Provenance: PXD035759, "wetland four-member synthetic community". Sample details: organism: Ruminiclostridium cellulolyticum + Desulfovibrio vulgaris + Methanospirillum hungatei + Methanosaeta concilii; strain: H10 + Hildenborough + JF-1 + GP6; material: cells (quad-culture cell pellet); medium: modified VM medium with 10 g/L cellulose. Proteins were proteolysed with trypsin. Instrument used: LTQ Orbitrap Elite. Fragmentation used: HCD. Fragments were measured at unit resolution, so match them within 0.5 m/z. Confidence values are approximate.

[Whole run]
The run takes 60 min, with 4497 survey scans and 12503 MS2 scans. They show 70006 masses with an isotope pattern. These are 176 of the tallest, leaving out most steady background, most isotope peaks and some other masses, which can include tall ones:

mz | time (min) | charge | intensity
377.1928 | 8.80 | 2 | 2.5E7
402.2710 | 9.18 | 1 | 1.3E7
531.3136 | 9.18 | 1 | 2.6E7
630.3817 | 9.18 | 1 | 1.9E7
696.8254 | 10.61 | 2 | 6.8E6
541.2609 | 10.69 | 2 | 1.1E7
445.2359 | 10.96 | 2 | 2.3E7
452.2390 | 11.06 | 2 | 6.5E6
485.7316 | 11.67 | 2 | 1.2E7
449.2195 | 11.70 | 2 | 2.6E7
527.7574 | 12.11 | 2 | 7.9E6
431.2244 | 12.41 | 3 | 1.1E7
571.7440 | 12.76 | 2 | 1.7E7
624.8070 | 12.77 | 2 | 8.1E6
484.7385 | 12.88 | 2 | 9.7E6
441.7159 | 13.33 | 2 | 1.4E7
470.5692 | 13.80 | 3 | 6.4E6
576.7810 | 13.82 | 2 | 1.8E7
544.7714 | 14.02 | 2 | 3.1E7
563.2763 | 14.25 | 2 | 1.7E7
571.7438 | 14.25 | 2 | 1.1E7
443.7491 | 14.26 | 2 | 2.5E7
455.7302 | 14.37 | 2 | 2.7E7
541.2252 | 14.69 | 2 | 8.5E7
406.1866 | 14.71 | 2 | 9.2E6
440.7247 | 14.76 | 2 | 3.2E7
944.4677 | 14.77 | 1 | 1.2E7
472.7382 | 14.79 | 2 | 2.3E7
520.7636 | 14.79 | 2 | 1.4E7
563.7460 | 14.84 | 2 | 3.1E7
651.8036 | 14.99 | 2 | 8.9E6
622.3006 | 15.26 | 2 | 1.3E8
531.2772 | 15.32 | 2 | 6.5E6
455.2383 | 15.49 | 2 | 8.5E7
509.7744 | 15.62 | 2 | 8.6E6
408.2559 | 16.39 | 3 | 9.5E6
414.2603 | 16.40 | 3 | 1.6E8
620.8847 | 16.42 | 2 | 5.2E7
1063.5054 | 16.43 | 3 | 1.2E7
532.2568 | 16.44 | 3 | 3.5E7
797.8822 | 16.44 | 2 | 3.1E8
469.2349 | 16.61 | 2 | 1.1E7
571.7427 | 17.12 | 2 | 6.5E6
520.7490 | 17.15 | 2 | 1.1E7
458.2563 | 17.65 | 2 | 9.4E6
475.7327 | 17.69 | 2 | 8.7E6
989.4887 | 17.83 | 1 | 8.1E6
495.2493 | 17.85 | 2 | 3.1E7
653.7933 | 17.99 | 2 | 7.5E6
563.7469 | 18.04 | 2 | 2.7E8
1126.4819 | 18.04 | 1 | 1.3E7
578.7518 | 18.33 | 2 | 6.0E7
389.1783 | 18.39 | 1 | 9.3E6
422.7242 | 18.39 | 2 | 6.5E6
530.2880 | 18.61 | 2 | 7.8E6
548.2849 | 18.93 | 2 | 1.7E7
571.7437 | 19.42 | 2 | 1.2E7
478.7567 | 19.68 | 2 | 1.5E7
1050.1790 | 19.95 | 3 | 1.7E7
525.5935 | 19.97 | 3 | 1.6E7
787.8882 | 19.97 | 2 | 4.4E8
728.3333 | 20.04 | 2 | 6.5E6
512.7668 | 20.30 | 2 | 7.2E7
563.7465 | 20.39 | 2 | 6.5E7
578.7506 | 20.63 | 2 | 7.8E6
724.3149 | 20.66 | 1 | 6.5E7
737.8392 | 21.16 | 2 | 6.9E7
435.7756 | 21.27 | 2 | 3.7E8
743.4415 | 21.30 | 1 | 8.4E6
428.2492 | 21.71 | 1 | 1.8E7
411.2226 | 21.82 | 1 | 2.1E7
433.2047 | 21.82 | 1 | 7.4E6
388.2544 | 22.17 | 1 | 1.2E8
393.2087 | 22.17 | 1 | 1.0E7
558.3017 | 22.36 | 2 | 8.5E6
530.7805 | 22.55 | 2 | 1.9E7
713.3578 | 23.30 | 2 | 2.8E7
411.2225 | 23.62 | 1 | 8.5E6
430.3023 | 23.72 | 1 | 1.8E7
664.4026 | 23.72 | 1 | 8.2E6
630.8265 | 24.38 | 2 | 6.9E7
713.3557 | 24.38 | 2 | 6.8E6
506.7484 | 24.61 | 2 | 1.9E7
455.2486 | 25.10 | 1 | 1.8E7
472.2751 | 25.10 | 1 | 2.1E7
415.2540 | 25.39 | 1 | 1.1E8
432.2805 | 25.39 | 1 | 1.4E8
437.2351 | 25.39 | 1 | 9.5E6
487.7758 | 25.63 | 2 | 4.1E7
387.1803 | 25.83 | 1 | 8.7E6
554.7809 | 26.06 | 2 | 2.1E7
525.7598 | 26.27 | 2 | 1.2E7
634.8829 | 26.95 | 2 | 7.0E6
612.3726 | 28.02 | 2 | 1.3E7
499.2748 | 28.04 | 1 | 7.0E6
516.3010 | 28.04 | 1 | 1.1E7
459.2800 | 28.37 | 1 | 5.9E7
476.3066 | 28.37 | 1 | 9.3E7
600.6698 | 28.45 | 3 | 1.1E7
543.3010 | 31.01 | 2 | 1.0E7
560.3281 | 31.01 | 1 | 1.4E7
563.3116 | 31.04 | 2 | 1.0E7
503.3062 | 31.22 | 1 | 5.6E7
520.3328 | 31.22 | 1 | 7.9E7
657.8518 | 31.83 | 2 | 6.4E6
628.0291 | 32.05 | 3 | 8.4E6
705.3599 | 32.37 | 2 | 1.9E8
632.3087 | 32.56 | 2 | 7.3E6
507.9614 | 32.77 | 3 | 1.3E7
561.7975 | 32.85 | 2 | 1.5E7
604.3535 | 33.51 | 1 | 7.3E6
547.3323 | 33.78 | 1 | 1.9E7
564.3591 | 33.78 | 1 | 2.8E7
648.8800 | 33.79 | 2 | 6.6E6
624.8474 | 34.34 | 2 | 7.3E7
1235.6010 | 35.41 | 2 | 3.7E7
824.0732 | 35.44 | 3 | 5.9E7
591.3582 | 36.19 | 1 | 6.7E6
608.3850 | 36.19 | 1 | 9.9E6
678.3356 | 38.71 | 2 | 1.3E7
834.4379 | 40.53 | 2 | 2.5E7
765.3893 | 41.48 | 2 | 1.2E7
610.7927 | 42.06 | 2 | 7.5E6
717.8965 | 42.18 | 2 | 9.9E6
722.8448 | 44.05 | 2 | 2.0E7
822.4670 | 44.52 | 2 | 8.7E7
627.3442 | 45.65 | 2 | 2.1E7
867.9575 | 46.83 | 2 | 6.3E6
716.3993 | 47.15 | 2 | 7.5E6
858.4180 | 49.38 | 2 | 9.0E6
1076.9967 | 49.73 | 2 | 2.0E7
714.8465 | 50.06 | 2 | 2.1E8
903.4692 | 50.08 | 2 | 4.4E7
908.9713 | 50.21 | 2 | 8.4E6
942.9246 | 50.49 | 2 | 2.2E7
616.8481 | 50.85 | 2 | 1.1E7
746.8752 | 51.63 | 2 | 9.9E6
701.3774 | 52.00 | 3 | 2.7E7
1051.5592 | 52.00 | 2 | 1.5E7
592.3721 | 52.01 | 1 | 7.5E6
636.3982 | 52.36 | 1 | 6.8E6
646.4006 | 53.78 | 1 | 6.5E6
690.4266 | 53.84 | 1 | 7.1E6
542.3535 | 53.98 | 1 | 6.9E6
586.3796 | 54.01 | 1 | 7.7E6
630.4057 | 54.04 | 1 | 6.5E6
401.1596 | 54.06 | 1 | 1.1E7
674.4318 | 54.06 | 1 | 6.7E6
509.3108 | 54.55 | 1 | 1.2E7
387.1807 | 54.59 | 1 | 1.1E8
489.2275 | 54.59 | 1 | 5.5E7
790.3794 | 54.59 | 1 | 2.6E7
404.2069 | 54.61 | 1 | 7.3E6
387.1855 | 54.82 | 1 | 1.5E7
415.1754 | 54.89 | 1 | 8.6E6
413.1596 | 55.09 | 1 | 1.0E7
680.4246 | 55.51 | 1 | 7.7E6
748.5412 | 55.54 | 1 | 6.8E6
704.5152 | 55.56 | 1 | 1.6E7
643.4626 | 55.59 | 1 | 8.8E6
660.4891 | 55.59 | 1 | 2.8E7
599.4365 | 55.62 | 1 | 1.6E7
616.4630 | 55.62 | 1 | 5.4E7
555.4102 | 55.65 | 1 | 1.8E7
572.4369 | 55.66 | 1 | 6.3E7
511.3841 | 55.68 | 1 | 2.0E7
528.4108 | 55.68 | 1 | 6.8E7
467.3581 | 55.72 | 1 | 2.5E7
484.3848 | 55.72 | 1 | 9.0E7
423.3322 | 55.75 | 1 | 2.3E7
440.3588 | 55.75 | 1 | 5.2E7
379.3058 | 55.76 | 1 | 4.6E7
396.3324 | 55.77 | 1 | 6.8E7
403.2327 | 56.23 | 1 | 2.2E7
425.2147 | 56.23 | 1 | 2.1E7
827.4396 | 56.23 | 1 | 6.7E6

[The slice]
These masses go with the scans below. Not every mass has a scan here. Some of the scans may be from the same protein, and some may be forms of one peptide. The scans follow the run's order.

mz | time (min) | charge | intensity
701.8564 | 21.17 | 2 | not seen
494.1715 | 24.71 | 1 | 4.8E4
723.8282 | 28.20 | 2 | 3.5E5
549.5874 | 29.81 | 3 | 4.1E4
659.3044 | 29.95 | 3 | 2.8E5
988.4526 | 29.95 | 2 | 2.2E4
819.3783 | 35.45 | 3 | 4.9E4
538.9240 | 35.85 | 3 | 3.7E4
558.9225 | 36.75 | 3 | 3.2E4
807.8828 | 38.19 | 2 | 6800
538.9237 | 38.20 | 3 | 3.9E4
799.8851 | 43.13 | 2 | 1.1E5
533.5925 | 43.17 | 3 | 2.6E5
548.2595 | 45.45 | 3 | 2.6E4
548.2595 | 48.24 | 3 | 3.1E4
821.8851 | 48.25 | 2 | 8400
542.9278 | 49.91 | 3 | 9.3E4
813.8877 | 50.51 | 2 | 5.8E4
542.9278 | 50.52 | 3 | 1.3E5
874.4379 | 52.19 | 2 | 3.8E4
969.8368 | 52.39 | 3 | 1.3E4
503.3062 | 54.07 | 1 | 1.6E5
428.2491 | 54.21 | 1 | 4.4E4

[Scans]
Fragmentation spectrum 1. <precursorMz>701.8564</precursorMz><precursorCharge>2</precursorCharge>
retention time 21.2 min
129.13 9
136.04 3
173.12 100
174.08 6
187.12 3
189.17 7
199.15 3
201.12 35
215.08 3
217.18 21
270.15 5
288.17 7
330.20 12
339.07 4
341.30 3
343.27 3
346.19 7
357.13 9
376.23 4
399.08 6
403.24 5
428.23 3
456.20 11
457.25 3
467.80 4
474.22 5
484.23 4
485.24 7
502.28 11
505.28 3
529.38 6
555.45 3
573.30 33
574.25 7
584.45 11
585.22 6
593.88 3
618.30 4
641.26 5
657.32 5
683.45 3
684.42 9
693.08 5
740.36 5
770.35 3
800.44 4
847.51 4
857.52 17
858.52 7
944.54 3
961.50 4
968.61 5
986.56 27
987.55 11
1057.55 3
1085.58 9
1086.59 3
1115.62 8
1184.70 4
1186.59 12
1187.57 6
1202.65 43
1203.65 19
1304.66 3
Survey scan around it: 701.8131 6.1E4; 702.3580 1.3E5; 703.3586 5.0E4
Proposed sequence: TVSEEGVKPGSDVV
Assignment confidence: 0.99
Alternative assignments: none
Source protein: Penicillin-binding protein 2 (Ccel_2560, B8I6C3)
Peak annotations: a2 at 173.12, y12 at 1202.65, b2 at 201.12, y6 at 573.30, y10 at 986.56, y2 at 217.18, y12 isotope at 1203.65, y9 at 857.52, b12 at 1186.59, y10 isotope at 987.55, y7-NH3 or b7-H2O at 684.42, y11 at 1115.62, y9 isotope at 858.52, b3 at 288.17, y6 isotope at 574.25, b12 isotope at 1187.57, b3-H2O at 270.15, y10-H2O at 968.61, y12-H2O at 1184.70, y8 at 800.44, y7-H2O at 683.45, y2-H2O at 199.15

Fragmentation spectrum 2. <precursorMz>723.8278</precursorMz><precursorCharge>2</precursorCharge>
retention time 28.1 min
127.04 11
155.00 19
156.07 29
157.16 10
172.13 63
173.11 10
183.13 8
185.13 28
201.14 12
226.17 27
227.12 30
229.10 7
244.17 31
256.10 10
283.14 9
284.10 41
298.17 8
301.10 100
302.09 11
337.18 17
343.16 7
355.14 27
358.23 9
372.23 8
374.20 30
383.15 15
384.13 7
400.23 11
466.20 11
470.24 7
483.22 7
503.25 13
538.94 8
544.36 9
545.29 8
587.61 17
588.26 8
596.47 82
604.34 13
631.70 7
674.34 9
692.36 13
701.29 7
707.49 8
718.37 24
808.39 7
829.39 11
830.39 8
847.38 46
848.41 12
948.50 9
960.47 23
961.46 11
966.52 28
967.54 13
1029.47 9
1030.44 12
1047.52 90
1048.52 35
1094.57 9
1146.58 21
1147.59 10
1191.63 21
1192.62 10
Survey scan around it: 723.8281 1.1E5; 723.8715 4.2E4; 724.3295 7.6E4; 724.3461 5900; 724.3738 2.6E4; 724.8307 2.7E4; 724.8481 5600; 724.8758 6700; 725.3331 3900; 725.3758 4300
Proposed sequence: GNEVSIENTEFAH
Assignment confidence: 0.99
Alternative assignments: none
Source protein: Phage tail region protein (Ccel_1502, B8I228)
Peak annotations: b3 at 301.10, y9 at 1047.52, b2 at 172.13, y7 at 847.38, b3-NH3 at 284.10, y9 isotope at 1048.52, y3 at 374.20, y2 at 227.12, y1 at 156.07, y6 at 718.37, y8 at 960.47, y10 at 1146.58, b2-NH3 at 155.00, b4-NH3 at 383.15, y5 at 604.34, y4 at 503.25, y7 isotope at 848.41, y9-NH3 at 1030.44, y7-H2O at 829.39, b4 at 400.23, y8 isotope at 961.46, y10 isotope at 1147.59, y9-H2O at 1029.47, b3-H2O at 283.14, a4 at 372.23, b5-NH3 at 470.24

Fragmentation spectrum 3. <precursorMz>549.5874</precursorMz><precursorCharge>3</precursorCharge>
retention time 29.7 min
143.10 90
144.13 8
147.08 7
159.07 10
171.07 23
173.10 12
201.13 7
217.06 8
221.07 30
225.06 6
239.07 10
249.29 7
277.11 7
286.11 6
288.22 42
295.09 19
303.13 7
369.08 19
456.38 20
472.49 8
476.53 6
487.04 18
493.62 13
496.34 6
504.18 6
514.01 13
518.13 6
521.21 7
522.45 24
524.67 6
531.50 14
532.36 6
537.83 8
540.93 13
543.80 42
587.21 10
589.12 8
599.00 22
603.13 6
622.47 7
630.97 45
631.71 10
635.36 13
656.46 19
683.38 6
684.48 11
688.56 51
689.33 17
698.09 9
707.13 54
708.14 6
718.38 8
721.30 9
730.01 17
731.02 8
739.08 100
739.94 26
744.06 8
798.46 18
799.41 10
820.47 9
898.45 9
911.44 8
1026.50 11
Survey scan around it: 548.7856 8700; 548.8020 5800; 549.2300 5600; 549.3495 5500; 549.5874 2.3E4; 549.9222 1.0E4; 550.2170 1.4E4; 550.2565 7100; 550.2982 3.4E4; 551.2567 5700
Proposed sequence: GLTDSM(+15.99)DLYNW(+31.99)RK
Assignment confidence: 0.90
Alternative assignments: none
Source protein: Phage tail region protein (Ccel_1502, B8I228)
Peak annotations: y11^2 at 739.08, a2 at 143.10, y10^2 at 688.56, y9^2 at 630.97, parent-H2O^3 at 543.80, b2 at 171.07, y6^2 or b5-H2O at 456.38, b7^2 or b4-H2O at 369.08, y5 at 798.46, y11-H2O^2 at 730.01, y4 at 635.36, y7^2 at 514.01, y7 at 1026.50, y8^2 at 587.21, y5 isotope at 799.41, y6 at 911.44, b7-H2O at 718.38, y1 at 147.08, y3 at 521.21, y2 at 303.13

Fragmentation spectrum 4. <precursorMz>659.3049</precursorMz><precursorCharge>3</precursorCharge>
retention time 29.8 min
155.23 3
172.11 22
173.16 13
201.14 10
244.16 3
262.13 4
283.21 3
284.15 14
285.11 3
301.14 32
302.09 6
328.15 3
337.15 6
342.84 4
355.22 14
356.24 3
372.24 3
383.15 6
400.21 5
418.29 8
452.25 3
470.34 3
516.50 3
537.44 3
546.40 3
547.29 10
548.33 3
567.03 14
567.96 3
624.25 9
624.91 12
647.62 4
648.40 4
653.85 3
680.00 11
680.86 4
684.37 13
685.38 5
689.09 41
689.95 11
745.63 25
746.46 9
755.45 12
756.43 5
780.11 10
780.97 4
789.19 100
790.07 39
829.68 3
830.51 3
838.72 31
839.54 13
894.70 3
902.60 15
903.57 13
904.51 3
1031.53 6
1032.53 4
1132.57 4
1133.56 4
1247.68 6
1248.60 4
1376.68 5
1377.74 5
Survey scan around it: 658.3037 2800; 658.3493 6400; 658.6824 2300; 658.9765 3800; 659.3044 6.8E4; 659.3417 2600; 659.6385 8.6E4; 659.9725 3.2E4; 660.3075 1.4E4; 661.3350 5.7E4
Relative to scan 2, the neutral mass is about 529.25 Da heavier. Shared peaks include that scan's b2, b3 and b4. Shifted by that mass: scan 2's y6 to 1247.68 (y11 here), y7 to 1376.68 (y12 here).
Proposed sequence: GNEVSIEN(+0.98)TEFAHEGVSR
Assignment confidence: 0.55
Alternative assignments: none
Source protein: Phage tail region protein (Ccel_1502, B8I228), if the peptide is right
Peak annotations: y14^2 at 789.19, y12^2 at 689.09, b3 at 301.14, y15^2 at 838.72, y13^2 at 745.63, b2 at 172.11, y8 at 902.60, y10^2 at 567.03, b3-NH3 at 284.15, y6 at 684.37, y7 at 755.45, y12-H2O^2 at 680.00, y5 at 547.29, b14^2 or y14-H2O^2 at 780.11, y11^2 at 624.25, y4 at 418.29, b4-NH3 at 383.15, y11 at 1247.68, y9 at 1031.53, y6 isotope at 685.38, y7 isotope at 756.43, b4 at 400.21, y12 at 1376.68, y6^2 at 342.84, y11 isotope at 1248.60, y2 at 262.13, y10 at 1132.57, y9 isotope at 1032.53, y5 isotope at 548.33, y9^2 at 516.50, b3-H2O at 283.21

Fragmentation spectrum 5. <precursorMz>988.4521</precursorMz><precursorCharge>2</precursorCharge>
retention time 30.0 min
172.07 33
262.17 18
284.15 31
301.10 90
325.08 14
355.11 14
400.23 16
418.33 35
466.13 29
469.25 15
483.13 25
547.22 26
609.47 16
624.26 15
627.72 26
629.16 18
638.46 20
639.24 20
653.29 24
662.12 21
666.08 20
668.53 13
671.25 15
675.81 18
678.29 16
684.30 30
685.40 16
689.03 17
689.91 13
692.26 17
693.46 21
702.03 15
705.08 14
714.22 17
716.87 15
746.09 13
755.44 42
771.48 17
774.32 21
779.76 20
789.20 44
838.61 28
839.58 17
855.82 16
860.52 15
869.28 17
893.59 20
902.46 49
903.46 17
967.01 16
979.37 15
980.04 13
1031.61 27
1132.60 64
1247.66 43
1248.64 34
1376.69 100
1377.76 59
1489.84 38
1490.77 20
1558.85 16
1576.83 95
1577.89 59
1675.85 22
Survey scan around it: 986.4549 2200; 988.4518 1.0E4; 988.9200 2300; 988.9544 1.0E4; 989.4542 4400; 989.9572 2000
Relative to scan 2, the neutral mass is about 529.25 Da heavier. The peaks in common include scan 2's b2, b3 and b4. Shifted by that mass: that scan's y6 to 1247.66 (y11 here), y7 to 1376.69 (y12 here), y8 to 1489.84 (y13 here), y9 to 1576.83 (y14 here), y10 to 1675.85 (y15 here).
Proposed sequence: GNEVSIEN(+0.98)TEFAHEGVSR
Assignment confidence: 0.99
Alternative assignments: none
Source protein: Phage tail region protein (Ccel_1502, B8I228)
Peak annotations: y12 at 1376.69, y14 at 1576.83, b3 at 301.10, y10 at 1132.60, y14 isotope at 1577.89, y12 isotope at 1377.76, y8 at 902.46, y14^2 at 789.20, y11 at 1247.66, y7 at 755.44, y13 at 1489.84, y4 at 418.33, y11 isotope at 1248.64, b2 at 172.07, b3-NH3 at 284.15, y6 at 684.30, y15^2 at 838.61, y9 at 1031.61, y5 at 547.22, y15 at 1675.85, y13 isotope at 1490.77, y2 at 262.17, y12^2 at 689.03, y8 isotope at 903.46, y6 isotope at 685.40, b4 at 400.23, b14 or y14-H2O at 1558.85, y11^2 at 624.26, b5-H2O at 469.25, parent-H2O^2 at 979.37

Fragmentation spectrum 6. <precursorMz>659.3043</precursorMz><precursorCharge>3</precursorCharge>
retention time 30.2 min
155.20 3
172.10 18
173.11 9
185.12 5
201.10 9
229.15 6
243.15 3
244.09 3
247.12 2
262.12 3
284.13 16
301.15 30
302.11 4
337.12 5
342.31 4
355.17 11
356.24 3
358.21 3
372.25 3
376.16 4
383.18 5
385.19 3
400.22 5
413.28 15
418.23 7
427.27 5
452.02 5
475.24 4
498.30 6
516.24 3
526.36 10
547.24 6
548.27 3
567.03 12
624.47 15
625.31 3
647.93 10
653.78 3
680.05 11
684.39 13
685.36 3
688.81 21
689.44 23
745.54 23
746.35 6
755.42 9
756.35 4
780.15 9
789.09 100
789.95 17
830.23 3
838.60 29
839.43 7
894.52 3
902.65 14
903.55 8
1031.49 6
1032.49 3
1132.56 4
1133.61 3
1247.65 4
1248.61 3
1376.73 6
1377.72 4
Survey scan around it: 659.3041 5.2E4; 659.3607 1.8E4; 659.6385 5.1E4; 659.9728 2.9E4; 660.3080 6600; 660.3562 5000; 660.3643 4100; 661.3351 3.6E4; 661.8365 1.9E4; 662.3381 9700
Same neutral mass as scan 5, at another charge and at about the same time. The peaks in common include that scan's y9, y10, y11, y11^2, y12, y12^2, y14^2 and y15^2.
Proposed sequence: GNEVSIEN(+0.98)TEFAHEGVSR
Assignment confidence: 0.98
Alternative assignments: none
Source protein: Phage tail region protein (Ccel_1502, B8I228)
Peak annotations: y14^2 at 789.09, b3 at 301.15, y15^2 at 838.60, y13^2 at 745.54, y12^2 at 688.81, b2 at 172.10, b3-NH3 at 284.13, y11^2 at 624.47, y8 or y16^2 at 902.65, y6 at 684.39, y10^2 at 567.03, y12-H2O^2 at 680.05, y14^3 at 526.36, y7 at 755.42, b14^2 or y14-H2O^2 at 780.15, y4 at 418.23, y9 at 1031.49, y5 at 547.24, y12 at 1376.73, b4-NH3 at 383.18, y10 at 1132.56, y11 at 1247.65, y7 isotope at 756.35, y12 isotope at 1377.72, y11 isotope at 1248.61, y6 isotope at 685.36, y9^2 at 516.24, y2 at 262.12, y9 isotope at 1032.49, y10 isotope at 1133.61

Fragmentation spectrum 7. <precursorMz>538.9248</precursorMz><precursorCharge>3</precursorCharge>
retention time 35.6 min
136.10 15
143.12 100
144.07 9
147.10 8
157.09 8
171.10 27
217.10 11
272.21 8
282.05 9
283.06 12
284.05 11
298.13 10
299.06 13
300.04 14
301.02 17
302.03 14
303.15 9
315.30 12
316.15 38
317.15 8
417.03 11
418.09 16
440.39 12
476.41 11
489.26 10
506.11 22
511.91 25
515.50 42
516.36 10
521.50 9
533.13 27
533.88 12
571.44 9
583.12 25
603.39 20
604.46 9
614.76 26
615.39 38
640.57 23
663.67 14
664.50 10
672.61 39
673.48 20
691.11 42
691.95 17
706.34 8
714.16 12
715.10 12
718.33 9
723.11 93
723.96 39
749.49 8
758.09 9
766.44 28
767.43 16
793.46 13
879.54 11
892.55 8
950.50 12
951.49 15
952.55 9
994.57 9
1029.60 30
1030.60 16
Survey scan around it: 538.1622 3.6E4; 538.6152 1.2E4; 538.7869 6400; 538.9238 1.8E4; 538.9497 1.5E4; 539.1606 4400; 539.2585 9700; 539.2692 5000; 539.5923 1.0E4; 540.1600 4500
Compared with scan 3, this peptide measures about 31.99 Da lighter. The peaks in common include scan 3's b2 and y1. Shifted by that mass: that scan's y3 to 489.26, y4 to 603.39, y5 to 766.44, y6 to 879.54, y7 to 994.57.
Proposed sequence: GLTDSM(+15.99)DLYNWRK
Assignment confidence: 0.99
Alternative assignments: none
Source protein: Phage tail region protein (Ccel_1502, B8I228)
Peak annotations: a2 at 143.12, y11^2 at 723.11, y10^2 at 672.61, y5 at 766.44, parent-H2O^3 at 533.13, b2 at 171.10, y9^2 at 614.76, y4 at 603.39, y5 isotope at 767.43, Imm-Y at 136.10, y6^2 at 440.39, y6 at 879.54, y3 at 489.26, y4 isotope at 604.46, y7 at 994.57, y8^2 at 571.44, b3 at 272.21, y1 at 147.10

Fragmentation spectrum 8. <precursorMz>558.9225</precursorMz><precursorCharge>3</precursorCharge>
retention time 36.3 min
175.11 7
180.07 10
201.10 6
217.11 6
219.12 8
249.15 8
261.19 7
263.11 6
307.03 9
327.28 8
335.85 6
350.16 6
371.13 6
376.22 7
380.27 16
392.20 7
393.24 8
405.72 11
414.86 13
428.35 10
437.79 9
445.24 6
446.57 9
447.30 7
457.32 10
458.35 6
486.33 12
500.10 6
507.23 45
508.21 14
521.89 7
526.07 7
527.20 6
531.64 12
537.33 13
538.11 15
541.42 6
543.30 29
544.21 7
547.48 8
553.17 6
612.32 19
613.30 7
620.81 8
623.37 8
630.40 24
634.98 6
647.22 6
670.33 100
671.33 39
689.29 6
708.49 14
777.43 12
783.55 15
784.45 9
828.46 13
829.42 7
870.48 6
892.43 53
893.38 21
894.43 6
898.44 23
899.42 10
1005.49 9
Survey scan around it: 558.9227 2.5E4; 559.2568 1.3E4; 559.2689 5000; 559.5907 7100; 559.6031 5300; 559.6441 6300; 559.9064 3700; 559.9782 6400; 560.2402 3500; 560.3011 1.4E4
Proposed sequence: RGLTDSM(+15.99)DLYNW(+31.99)R
Assignment confidence: 0.90
Alternative assignments: none
Source protein: Phage tail region protein (Ccel_1502, B8I228)
Peak annotations: y4 at 670.33, b8 at 892.43, y3 at 507.23, y4 isotope at 671.33, b5 at 543.30, b6 at 630.40, y6 at 898.44, b8 isotope at 893.38, b6-H2O at 612.32, b7-H2O^2 at 380.27, y5 at 783.55, y3 isotope at 508.21, b7 at 777.43, b4 at 428.35, y6 isotope at 899.42, b9 at 1005.49, b8-H2O^2 at 437.79, b8^2 at 446.57, y5 isotope at 784.45, b3 at 327.28, y2 at 393.24, y1 at 175.11, y5^2 at 392.20, b5 isotope at 544.21, y2-NH3 at 376.22

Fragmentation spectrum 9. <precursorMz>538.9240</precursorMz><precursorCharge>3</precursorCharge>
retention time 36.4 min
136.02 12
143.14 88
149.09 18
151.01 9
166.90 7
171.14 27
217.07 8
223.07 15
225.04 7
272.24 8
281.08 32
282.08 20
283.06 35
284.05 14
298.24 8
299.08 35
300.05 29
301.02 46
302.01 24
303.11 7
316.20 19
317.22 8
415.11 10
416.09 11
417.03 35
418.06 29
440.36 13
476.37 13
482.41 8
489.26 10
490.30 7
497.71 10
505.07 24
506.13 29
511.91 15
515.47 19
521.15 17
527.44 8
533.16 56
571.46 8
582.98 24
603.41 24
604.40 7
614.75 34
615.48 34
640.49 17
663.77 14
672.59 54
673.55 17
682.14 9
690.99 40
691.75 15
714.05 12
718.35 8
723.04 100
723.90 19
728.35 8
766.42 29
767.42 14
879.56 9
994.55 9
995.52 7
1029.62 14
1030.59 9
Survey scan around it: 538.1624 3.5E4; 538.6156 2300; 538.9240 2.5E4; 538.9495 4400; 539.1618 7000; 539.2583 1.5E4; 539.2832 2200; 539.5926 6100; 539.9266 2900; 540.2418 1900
Same precursor as scan 7. Recurring here: that scan's y5, y6, y6^2, y7, y8^2, y9^2, y10^2 and y11^2.
Proposed sequence: GLTDSM(+15.99)DLYNWRK
Assignment confidence: 0.99
Alternative assignments: none
Source protein: Phage tail region protein (Ccel_1502, B8I228)
Peak annotations: y11^2 at 723.04, a2 at 143.14, parent-H2O^3 at 533.16, y10^2 at 672.59, y9^2 at 614.75, y5 at 766.42, b2 at 171.14, y4 at 603.41, y5 isotope at 767.42, y6^2 at 440.36, Imm-Y at 136.02, y3 at 489.26, y7^2 or b9-H2O^2 at 497.71, y7 at 994.55, y6 at 879.56, y11^3 at 482.41, y8^2 at 571.46, b3 at 272.24, y7 isotope at 995.52, y4 isotope at 604.40

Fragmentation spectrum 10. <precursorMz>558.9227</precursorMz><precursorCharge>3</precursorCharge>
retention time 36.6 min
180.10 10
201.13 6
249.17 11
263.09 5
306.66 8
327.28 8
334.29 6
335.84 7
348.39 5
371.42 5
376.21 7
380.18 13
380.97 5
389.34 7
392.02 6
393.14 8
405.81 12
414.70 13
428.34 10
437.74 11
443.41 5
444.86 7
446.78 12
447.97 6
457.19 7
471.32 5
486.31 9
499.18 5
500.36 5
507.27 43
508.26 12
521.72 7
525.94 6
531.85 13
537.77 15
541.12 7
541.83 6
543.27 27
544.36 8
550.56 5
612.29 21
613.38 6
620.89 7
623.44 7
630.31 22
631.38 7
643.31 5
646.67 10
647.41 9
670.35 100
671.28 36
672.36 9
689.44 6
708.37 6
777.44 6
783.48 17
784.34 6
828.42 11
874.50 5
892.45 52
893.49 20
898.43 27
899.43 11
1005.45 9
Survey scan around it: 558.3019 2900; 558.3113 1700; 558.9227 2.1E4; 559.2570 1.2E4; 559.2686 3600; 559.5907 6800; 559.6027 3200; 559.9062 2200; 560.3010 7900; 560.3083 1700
The same precursor as scan 8 and at about the same time. Shared peaks include scan 8's b8, b8^2, b9, y2, y3, y4, y5 and y6.
Proposed sequence: RGLTDSM(+15.99)DLYNW(+31.99)R
Assignment confidence: 0.90
Alternative assignments: none
Source protein: Phage tail region protein (Ccel_1502, B8I228)
Peak annotations: y4 at 670.35, b8 at 892.45, y3 at 507.27, y4 isotope at 671.28, b5 at 543.27, y6 at 898.43, b6 at 630.31, b8 isotope at 893.49, y5 at 783.48, b7-H2O^2 at 380.18, b8^2 at 446.78, y3 isotope at 508.26, y6 isotope at 899.43, b8-H2O^2 at 437.74, b4 at 428.34, b9 at 1005.45, y2 at 393.14, b3 at 327.28, b5 isotope at 544.36, b7^2 at 389.34, b6 isotope at 631.38, y2-NH3 at 376.21, y5 isotope at 784.34, b7 at 777.44

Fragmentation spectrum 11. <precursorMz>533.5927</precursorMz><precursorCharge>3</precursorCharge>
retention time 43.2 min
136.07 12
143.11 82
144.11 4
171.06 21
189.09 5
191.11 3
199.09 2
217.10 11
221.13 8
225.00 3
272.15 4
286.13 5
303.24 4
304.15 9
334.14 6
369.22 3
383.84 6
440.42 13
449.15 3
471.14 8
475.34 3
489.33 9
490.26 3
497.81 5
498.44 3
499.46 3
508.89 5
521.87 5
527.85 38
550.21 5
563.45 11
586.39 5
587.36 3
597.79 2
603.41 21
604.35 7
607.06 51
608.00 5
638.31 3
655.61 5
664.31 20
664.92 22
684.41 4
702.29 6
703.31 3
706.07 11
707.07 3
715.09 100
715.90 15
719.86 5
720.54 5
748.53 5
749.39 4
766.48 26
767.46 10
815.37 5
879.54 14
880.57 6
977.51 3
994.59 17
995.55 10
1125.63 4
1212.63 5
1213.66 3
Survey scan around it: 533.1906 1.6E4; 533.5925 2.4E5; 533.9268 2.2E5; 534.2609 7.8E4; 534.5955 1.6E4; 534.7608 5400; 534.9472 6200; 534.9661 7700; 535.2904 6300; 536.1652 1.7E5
Against scan 9, the neutral mass is about 15.99 Da lighter. Shared peaks include that scan's b2, b3, y3, y4, y5, y6, y6^2 and y7. Moved by the same mass, divided by the ion's charge: that scan's y8^2 to 563.45, y9^2 to 607.06, y10^2 to 664.31, y11^2 to 715.09.
Proposed sequence: GLTDSMDLYNWRK
Assignment confidence: 0.99
Alternative assignments: none
Source protein: Phage tail region protein (Ccel_1502, B8I228)
Peak annotations: y11^2 at 715.09, a2 at 143.11, y9^2 at 607.06, parent-H2O^3 at 527.85, y5 at 766.48, y4 at 603.41, b2 at 171.06, y10^2 at 664.31, y7 at 994.59, y6 at 879.54, y6^2 at 440.42, Imm-Y at 136.07, y8^2 at 563.45, y11-H2O^2 at 706.07, y7 isotope at 995.55, y5 isotope at 767.46, y3 at 489.33, y4 isotope at 604.35, b7-H2O at 702.29, y6 isotope at 880.57, y5^2 at 383.84, y9 at 1212.63, y4-NH3 at 586.39, y5-H2O at 748.53, y7^2 at 497.81, y8 at 1125.63, b3 at 272.15, y2 at 303.24, b4-H2O at 369.22, y9 isotope at 1213.66, y3 isotope at 490.26, b7-H2O isotope at 703.31, y7-NH3 at 977.51

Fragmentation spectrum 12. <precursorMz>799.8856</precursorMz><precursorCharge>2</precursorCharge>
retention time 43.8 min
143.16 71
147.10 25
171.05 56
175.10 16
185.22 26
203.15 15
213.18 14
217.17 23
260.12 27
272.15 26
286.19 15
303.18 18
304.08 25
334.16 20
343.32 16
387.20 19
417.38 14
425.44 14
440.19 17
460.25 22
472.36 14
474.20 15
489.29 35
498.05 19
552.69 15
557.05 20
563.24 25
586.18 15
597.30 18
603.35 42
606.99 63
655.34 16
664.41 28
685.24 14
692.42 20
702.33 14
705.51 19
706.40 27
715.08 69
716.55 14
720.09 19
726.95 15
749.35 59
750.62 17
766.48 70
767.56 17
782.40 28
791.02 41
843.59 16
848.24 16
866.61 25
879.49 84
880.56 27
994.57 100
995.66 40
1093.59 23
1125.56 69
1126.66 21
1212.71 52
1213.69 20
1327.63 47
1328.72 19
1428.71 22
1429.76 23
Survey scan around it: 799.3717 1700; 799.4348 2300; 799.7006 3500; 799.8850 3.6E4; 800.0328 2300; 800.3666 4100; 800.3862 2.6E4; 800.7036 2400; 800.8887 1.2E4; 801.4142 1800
The same neutral mass as scan 11, in a different charge state. Recurring here: that scan's y7, y7^2, y8, y8^2, y9, y9^2, y10^2 and y11^2.
Proposed sequence: GLTDSMDLYNWRK
Assignment confidence: 0.99
Alternative assignments: none
Source protein: Phage tail region protein (Ccel_1502, B8I228)
Peak annotations: y7 at 994.57, y6 at 879.49, a2 at 143.16, y5 at 766.48, y11^2 at 715.08, y8 at 1125.56, y9^2 at 606.99, y5-NH3 at 749.35, b2 at 171.05, y9 at 1212.71, y10 at 1327.63, y4 at 603.35, parent-H2O^2 at 791.02, y7 isotope at 995.66, y3 at 489.29, y10^2 at 664.41, y6 isotope at 880.56, b3 at 272.15, y1 at 147.10, y8^2 at 563.24, y11 isotope at 1429.76, y11 at 1428.71, y8 isotope at 1126.66, y9 isotope at 1213.69, b4 at 387.20, y7^2 at 498.05, y10 isotope at 1328.72, y2 at 303.18, y6^2 at 440.19, y5 isotope at 767.56, b12^2 at 726.95, b5 at 474.20, y2-NH3 at 286.19, y3-NH3 at 472.36, b7-H2O at 702.33

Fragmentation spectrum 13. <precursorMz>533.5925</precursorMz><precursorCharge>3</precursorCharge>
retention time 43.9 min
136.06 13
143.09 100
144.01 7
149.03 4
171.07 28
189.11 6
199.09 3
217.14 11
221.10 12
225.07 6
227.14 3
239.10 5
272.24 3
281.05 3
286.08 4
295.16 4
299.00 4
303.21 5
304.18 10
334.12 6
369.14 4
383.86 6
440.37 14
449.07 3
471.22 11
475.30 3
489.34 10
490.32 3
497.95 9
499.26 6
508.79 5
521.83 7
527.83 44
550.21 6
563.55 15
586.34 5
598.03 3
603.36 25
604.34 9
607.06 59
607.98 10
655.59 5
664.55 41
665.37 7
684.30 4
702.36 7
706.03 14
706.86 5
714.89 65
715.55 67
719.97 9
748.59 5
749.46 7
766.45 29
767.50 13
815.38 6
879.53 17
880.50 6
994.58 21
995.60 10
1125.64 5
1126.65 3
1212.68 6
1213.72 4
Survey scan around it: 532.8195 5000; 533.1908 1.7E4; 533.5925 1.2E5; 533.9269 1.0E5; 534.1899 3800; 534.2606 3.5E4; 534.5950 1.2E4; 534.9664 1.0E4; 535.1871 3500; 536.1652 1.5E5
Same precursor as scan 11. Shared peaks include scan 11's y7, y7^2, y8, y8^2, y9, y9^2, y10^2 and y11^2.
Proposed sequence: GLTDSMDLYNWRK
Assignment confidence: 0.99
Alternative assignments: none
Source protein: Phage tail region protein (Ccel_1502, B8I228)
Peak annotations: a2 at 143.09, y11^2 at 714.89, y9^2 at 607.06, parent-H2O^3 at 527.83, y10^2 at 664.55, y5 at 766.45, b2 at 171.07, y4 at 603.36, y7 at 994.58, y6 at 879.53, y8^2 at 563.55, y11-H2O^2 at 706.03, y6^2 at 440.37, Imm-Y at 136.06, y5 isotope at 767.50, y7 isotope at 995.60, y3 at 489.34, y4 isotope at 604.34, y7^2 at 497.95, y5-NH3 at 749.46, b7-H2O at 702.36, y6 isotope at 880.50, y5^2 at 383.86, y9 at 1212.68, b8-H2O at 815.38, y8 at 1125.64, y4-NH3 at 586.34, b4-H2O at 369.14, y9 isotope at 1213.72, y8 isotope at 1126.65, y3 isotope at 490.32, b3 at 272.24

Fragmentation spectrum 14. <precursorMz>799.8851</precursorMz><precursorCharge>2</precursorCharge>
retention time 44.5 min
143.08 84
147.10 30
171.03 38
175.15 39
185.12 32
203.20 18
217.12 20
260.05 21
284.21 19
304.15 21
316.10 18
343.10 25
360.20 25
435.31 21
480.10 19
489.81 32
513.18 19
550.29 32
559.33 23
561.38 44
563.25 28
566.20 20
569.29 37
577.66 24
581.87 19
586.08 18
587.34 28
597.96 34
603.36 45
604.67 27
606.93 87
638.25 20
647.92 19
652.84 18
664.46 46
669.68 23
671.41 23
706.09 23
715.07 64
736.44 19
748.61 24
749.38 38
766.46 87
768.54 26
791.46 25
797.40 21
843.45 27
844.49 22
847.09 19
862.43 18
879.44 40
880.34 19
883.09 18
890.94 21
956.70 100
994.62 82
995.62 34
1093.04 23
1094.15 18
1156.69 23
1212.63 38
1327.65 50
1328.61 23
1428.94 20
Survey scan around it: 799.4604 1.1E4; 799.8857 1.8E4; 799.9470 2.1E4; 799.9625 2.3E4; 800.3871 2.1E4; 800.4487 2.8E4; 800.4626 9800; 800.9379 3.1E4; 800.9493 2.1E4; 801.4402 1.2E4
Same neutral mass as scan 13, in a different charge state. The peaks in common include scan 13's y5, y6, y7, y8^2, y9, y9^2, y10^2 and y11^2.
Proposed sequence: GLTDSMDLYNWRK
Assignment confidence: 0.99
Alternative assignments: none
Source protein: Phage tail region protein (Ccel_1502, B8I228)
Peak annotations: y5 at 766.46, y9^2 at 606.93, a2 at 143.08, y7 at 994.62, y11^2 at 715.07, y10 at 1327.65, y10^2 at 664.46, y4 at 603.36, y6 at 879.44, y9 at 1212.63, y5-NH3 at 749.38, b2 at 171.03, y7 isotope at 995.62, y1 at 147.10, b6-H2O at 587.34, y8^2 at 563.25, y10 isotope at 1328.61, y6 isotope at 880.34, y6-NH3 at 862.43

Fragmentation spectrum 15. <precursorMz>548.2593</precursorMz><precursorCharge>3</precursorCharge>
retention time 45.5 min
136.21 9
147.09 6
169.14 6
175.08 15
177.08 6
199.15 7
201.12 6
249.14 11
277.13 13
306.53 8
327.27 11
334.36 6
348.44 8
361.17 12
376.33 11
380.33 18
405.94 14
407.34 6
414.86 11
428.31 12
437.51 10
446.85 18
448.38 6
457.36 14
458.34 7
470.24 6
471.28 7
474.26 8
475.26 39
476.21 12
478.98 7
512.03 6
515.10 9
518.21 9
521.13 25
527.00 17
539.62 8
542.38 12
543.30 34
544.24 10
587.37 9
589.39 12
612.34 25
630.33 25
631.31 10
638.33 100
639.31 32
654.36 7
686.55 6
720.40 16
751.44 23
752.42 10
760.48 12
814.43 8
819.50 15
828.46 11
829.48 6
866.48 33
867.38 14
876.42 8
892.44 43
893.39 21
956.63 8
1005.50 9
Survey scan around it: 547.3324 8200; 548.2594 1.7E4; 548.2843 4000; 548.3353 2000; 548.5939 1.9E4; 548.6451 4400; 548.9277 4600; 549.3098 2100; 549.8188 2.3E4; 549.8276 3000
Compared with scan 8, the neutral mass is about 31.99 Da lighter. The peaks in common include scan 8's b3, b4, b5, b6, b8, b8^2, b9 and y1. Moved by the same mass, divided by the ion's charge: that scan's y2 to 361.17, y3 to 475.26, y4 to 638.33, y5 to 751.44, y5^2 to 376.33.
Proposed sequence: RGLTDSM(+15.99)DLYNWR
Assignment confidence: 0.99
Alternative assignments: none
Source protein: Phage tail region protein (Ccel_1502, B8I228)
Peak annotations: y4 at 638.33, b8 at 892.44, y3 at 475.26, b5 at 543.30, y6 at 866.48, y4 isotope at 639.31, b6-H2O at 612.34, b6 at 630.33, y5 at 751.44, b8 isotope at 893.39, b8^2 at 446.85, b7-H2O^2 at 380.33, y1 at 175.08, y6 isotope at 867.38, y3 isotope at 476.21, b4 at 428.31, y2 at 361.17, y5^2 at 376.33, b3 at 327.27, y5 isotope at 752.42, b5 isotope at 544.24, b6 isotope at 631.31, b9 at 1005.50, Imm-Y at 136.21

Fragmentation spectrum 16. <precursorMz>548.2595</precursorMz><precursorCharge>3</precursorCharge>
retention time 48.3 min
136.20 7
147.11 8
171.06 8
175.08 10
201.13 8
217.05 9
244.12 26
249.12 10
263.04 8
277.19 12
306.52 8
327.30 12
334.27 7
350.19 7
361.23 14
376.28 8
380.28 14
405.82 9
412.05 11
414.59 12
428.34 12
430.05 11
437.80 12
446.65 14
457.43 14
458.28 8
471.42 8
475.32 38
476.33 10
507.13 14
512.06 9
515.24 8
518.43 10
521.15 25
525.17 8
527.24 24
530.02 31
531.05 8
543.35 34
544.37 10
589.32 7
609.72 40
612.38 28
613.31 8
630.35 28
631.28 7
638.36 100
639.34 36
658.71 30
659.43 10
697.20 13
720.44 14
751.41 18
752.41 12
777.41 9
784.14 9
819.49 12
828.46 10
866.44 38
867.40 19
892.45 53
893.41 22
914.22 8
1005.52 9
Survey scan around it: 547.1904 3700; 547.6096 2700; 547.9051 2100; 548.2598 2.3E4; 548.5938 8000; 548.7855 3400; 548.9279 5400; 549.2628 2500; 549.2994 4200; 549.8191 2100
The same precursor as scan 15, but 3 min later. Recurring here: scan 15's b9, y1, y2, y3, y4, y5, y5^2 and y6.
Proposed sequence: RGLTDSM(+15.99)DLYNWR
Assignment confidence: 0.99
Alternative assignments: none
Source protein: Phage tail region protein (Ccel_1502, B8I228)
Peak annotations: y4 at 638.36, b8 at 892.45, y3 at 475.32, y6 at 866.44, y4 isotope at 639.34, b5 at 543.35, y10^2 at 658.71, b6 at 630.35, b6-H2O at 612.38, b8 isotope at 893.41, y6 isotope at 867.40, y5 at 751.41, y2 at 361.23, b8^2 at 446.65, y7^2 at 507.13, b7-H2O^2 at 380.28, b4 at 428.34, b3 at 327.30, b8-H2O^2 at 437.80, y1 at 175.08, b5 isotope at 544.37, y3 isotope at 476.33, b7 at 777.41, b9 at 1005.52, y5^2 at 376.28, a5 at 515.24, b6 isotope at 631.28, Imm-Y at 136.20

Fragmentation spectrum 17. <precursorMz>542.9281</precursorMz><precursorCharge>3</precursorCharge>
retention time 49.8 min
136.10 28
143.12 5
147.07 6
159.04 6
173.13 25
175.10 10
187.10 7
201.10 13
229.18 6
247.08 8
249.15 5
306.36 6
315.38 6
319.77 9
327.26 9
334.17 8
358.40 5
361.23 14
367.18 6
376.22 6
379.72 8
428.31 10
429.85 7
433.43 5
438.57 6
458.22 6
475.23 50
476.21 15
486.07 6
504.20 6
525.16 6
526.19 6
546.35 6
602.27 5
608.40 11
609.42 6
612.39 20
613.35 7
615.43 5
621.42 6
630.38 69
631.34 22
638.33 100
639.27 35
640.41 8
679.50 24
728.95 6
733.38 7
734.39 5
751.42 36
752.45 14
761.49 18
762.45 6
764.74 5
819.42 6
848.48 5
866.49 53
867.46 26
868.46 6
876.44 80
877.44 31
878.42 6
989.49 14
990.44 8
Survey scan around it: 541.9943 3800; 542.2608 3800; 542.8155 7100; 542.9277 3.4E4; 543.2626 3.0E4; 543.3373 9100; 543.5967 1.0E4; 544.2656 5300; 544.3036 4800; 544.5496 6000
Relative to scan 15, this peptide measures about 15.99 Da lighter. Shared peaks include that scan's b6, y1, y2, y3, y4, y5, y5^2 and y6. Moved by the same mass: that scan's b8 to 876.44, b9 to 989.49.
Proposed sequence: RGLTDSMDLYNWR
Assignment confidence: 0.99
Alternative assignments: none
Source protein: Phage tail region protein (Ccel_1502, B8I228)
Peak annotations: y4 at 638.33, b8 at 876.44, b6 at 630.38, y6 at 866.49, y3 at 475.23, y5 at 751.42, y4 isotope at 639.27, b8 isotope at 877.44, Imm-Y at 136.10, y6 isotope at 867.46, b6 isotope at 631.34, b6-H2O at 612.39, b7 at 761.49, y3 isotope at 476.21, y5 isotope at 752.45, b9 at 989.49, y2 at 361.23, b4 at 428.31, y1 at 175.10, y4^2 at 319.77, b3 at 327.26, b9 isotope at 990.44, Imm-W at 159.04, b7 isotope at 762.45, y3-NH3 at 458.22, y5^2 at 376.22

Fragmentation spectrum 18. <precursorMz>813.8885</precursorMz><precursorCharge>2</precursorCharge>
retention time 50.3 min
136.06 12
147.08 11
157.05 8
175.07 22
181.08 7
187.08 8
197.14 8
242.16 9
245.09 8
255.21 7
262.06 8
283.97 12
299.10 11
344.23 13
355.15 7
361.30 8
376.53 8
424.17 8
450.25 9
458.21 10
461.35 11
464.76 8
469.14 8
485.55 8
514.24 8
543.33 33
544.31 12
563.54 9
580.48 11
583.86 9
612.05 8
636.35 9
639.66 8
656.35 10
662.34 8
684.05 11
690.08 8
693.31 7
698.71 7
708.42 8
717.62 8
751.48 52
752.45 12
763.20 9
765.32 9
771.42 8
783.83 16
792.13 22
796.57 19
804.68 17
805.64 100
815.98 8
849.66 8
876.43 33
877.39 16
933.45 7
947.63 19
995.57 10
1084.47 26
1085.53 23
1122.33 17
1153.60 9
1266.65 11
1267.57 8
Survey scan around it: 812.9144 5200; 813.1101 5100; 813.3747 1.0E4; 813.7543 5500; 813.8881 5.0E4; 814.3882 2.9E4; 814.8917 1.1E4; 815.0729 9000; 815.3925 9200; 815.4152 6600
The same neutral mass as scan 17, in a different charge state and at about the same time. The peaks in common include that scan's b8, y1, y2 and y5.
Proposed sequence: RGLTDSMDLYNWR
Assignment confidence: 0.90
Alternative assignments: none
Source protein: Phage tail region protein (Ccel_1502, B8I228)
Peak annotations: y5 at 751.48, b5 at 543.33, b8 at 876.43, y8 at 1084.47, y1 at 175.07, b8 isotope at 877.39, y2-NH3 at 344.23, b5 isotope at 544.31, y5 isotope at 752.45, Imm-Y at 136.06, b11 at 1266.65, y3-NH3 at 458.21, b11 isotope at 1267.57, y2 at 361.30, b2-NH3 at 197.14, y1-H2O at 157.05

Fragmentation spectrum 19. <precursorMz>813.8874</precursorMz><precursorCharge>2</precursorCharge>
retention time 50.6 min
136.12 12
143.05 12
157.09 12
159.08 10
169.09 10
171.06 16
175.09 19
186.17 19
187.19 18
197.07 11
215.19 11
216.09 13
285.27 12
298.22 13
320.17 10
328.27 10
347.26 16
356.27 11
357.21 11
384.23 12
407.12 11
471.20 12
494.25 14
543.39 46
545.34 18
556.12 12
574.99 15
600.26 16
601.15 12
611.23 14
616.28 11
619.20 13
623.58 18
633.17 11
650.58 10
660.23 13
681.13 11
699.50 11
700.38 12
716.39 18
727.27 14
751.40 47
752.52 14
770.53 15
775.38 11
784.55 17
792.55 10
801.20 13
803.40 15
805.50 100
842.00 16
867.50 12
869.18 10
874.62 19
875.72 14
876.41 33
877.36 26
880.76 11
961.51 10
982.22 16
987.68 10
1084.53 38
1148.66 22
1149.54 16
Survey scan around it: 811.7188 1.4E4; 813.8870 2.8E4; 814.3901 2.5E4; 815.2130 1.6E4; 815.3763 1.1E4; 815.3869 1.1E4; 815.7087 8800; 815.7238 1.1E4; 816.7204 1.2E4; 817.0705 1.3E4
Same precursor as scan 18 and at about the same time. The peaks in common include that scan's b5, b8, y1, y5 and y8.
Proposed sequence: RGLTDSMDLYNWR
Assignment confidence: 0.90
Alternative assignments: none
Source protein: Phage tail region protein (Ccel_1502, B8I228)
Peak annotations: y5 at 751.40, b5 at 543.39, y8 at 1084.53, b8 at 876.41, y1 at 175.09, a2 at 186.17, y9^2 at 600.26, y5 isotope at 752.52, Imm-Y at 136.12, y1-H2O at 157.09, b2-NH3 at 197.07, a9 at 961.51, Imm-W at 159.08

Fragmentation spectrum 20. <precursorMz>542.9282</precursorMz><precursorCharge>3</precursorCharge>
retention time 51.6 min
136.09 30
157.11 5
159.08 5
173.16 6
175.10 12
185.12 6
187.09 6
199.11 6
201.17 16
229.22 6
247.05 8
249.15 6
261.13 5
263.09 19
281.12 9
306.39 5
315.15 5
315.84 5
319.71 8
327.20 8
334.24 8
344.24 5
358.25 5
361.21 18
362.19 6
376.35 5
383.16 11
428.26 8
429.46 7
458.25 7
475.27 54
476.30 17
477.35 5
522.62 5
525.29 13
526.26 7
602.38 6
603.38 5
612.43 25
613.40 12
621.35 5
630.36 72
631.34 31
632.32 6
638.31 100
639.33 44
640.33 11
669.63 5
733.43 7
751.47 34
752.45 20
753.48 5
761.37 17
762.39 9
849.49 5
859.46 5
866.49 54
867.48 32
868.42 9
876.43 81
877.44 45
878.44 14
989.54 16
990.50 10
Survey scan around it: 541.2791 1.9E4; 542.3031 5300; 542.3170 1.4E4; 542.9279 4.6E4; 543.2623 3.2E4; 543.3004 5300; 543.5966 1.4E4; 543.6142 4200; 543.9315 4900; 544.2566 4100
Same precursor as scan 17, but 2 min later. The peaks in common include that scan's y1, y2, y3, y4, y4^2, y5, y5^2 and y6.
Proposed sequence: RGLTDSMDLYNWR
Assignment confidence: 0.99
Alternative assignments: none
Source protein: Phage tail region protein (Ccel_1502, B8I228)
Peak annotations: y4 at 638.31, b8 at 876.43, b6 at 630.36, y6 at 866.49, y3 at 475.27, b8 isotope at 877.44, y4 isotope at 639.33, y5 at 751.47, y6 isotope at 867.48, b6 isotope at 631.34, Imm-Y at 136.09, b6-H2O at 612.43, y5 isotope at 752.45, y2 at 361.21, y3 isotope at 476.30, b7 at 761.37, b9 at 989.54, b5-H2O at 525.29, y1 at 175.10, b6-H2O isotope at 613.40, b9 isotope at 990.50, b7 isotope at 762.39, b3 at 327.20, b4 at 428.26, y4^2 at 319.71, y3-NH3 at 458.25, y2 isotope at 362.19, Imm-W at 159.08, y2-NH3 at 344.24, y5^2 at 376.35, b6^2 at 315.84, y4-NH3 at 621.35, y1-H2O at 157.11

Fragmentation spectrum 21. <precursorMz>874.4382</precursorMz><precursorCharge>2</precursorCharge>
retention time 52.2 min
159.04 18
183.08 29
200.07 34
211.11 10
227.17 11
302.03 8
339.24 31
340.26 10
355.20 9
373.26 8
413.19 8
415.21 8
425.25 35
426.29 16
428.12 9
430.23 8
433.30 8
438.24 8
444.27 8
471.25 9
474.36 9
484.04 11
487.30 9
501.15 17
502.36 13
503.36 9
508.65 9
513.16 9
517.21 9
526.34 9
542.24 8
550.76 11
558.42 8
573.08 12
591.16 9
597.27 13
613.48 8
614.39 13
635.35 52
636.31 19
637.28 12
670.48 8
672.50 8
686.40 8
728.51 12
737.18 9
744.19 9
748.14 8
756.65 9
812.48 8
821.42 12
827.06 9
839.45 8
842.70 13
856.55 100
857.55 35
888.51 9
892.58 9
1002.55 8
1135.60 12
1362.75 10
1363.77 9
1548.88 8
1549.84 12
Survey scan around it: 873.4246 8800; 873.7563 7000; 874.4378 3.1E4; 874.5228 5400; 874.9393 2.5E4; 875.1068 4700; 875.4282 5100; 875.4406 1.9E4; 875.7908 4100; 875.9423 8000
Proposed sequence: AQWDIIEAWPIKYD
Assignment confidence: 0.99
Alternative assignments: none
Source protein: Phage tail region protein (Ccel_1502, B8I228)
Peak annotations: b7 at 856.55, y5 at 635.35, y3 at 425.25, b7 isotope at 857.55, b2 at 200.07, b2-NH3 at 183.08, y5 isotope at 636.31, Imm-W at 159.04, b4 at 501.15, b5 at 614.39, b5-NH3 at 597.27, y6 at 821.42, y11 at 1362.75, y7 at 892.58, y11 isotope at 1363.77, b7-NH3 at 839.45, y12 at 1548.88

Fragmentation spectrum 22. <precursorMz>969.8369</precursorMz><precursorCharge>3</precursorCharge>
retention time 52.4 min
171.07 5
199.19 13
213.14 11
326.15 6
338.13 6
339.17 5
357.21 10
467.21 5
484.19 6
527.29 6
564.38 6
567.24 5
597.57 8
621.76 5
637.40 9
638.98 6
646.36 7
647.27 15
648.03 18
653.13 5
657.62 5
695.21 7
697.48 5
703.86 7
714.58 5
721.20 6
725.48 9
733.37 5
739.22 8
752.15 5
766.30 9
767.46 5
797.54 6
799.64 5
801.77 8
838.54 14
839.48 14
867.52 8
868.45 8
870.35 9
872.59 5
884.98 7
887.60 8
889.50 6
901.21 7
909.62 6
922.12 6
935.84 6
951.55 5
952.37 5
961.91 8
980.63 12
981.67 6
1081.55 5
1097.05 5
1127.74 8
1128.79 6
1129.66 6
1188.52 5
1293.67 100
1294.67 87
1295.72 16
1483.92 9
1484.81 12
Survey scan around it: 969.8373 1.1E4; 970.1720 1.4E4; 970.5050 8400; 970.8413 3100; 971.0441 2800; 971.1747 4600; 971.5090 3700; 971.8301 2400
Proposed sequence: VVIDGIQIAAFSDATIPDITTEAVEYR
Assignment confidence: 0.99
Alternative assignments: none
Source protein: Phage tail region protein (Ccel_1502, B8I228)
Peak annotations: y11 at 1293.67, y11 isotope at 1294.67, y11^2 at 647.27, b8 at 838.54, b2 at 199.19, b10 at 980.63, b15-NH3 at 1484.81, b15-H2O at 1483.92, y5 at 637.40, y6 at 766.30, b7 at 725.48, b11 at 1127.74, b6 at 597.57, y7 at 867.52, b10 isotope at 981.67, y2 at 338.13, b11 isotope at 1128.79, b5 at 484.19, b9 at 909.62, y9 at 1081.55, a7 at 697.48, y8-NH3 at 951.55, y6 isotope at 767.46, y3 at 467.21

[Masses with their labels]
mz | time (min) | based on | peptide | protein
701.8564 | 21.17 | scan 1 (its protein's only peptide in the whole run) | TVSEEGVKPGSDVV | Penicillin-binding protein 2 (B8I6C3) (rests on one peptide)
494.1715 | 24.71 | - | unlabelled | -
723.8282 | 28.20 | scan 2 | GNEVSIENTEFAH | Phage tail region protein (B8I228)
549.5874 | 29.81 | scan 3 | GLTDSM(+15.99)DLYNW(+31.99)RK | Phage tail region protein (B8I228)
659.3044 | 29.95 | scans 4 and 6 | GNEVSIEN(+0.98)TEFAHEGVSR | Phage tail region protein (B8I228)
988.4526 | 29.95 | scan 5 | GNEVSIEN(+0.98)TEFAHEGVSR | Phage tail region protein (B8I228)
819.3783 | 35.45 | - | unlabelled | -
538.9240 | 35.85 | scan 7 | GLTDSM(+15.99)DLYNWRK | Phage tail region protein (B8I228)
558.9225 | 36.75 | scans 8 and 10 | RGLTDSM(+15.99)DLYNW(+31.99)R | Phage tail region protein (B8I228)
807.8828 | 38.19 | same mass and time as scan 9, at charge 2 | GLTDSM(+15.99)DLYNWRK | Phage tail region protein (B8I228)
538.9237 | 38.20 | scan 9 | GLTDSM(+15.99)DLYNWRK | Phage tail region protein (B8I228)
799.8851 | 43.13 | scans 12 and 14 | GLTDSMDLYNWRK | Phage tail region protein (B8I228)
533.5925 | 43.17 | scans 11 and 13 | GLTDSMDLYNWRK | Phage tail region protein (B8I228)
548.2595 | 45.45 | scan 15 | RGLTDSM(+15.99)DLYNWR | Phage tail region protein (B8I228)
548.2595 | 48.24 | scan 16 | RGLTDSM(+15.99)DLYNWR | Phage tail region protein (B8I228)
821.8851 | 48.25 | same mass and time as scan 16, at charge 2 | RGLTDSM(+15.99)DLYNWR | Phage tail region protein (B8I228)
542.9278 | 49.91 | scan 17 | RGLTDSMDLYNWR | Phage tail region protein (B8I228)
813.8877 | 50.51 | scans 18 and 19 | RGLTDSMDLYNWR | Phage tail region protein (B8I228)
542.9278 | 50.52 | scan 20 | RGLTDSMDLYNWR | Phage tail region protein (B8I228)
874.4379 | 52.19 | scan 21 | AQWDIIEAWPIKYD | Phage tail region protein (B8I228)
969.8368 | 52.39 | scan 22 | VVIDGIQIAAFSDATIPDITTEAVEYR | Phage tail region protein (B8I228)
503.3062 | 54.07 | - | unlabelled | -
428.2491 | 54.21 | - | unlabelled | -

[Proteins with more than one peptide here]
- Scans 2, 3, 5, 6, 7, 8, 9, 10, 11, 12, 13, 14, 15, 16, 17, 18, 19, 20, 21 and 22: 6 peptides of Phage tail region protein (Ccel_1502, B8I228). These scans cover residues 17-43, 67-80, 107-120 and 128-145 of its 147 residues. Scan 4 may belong here too.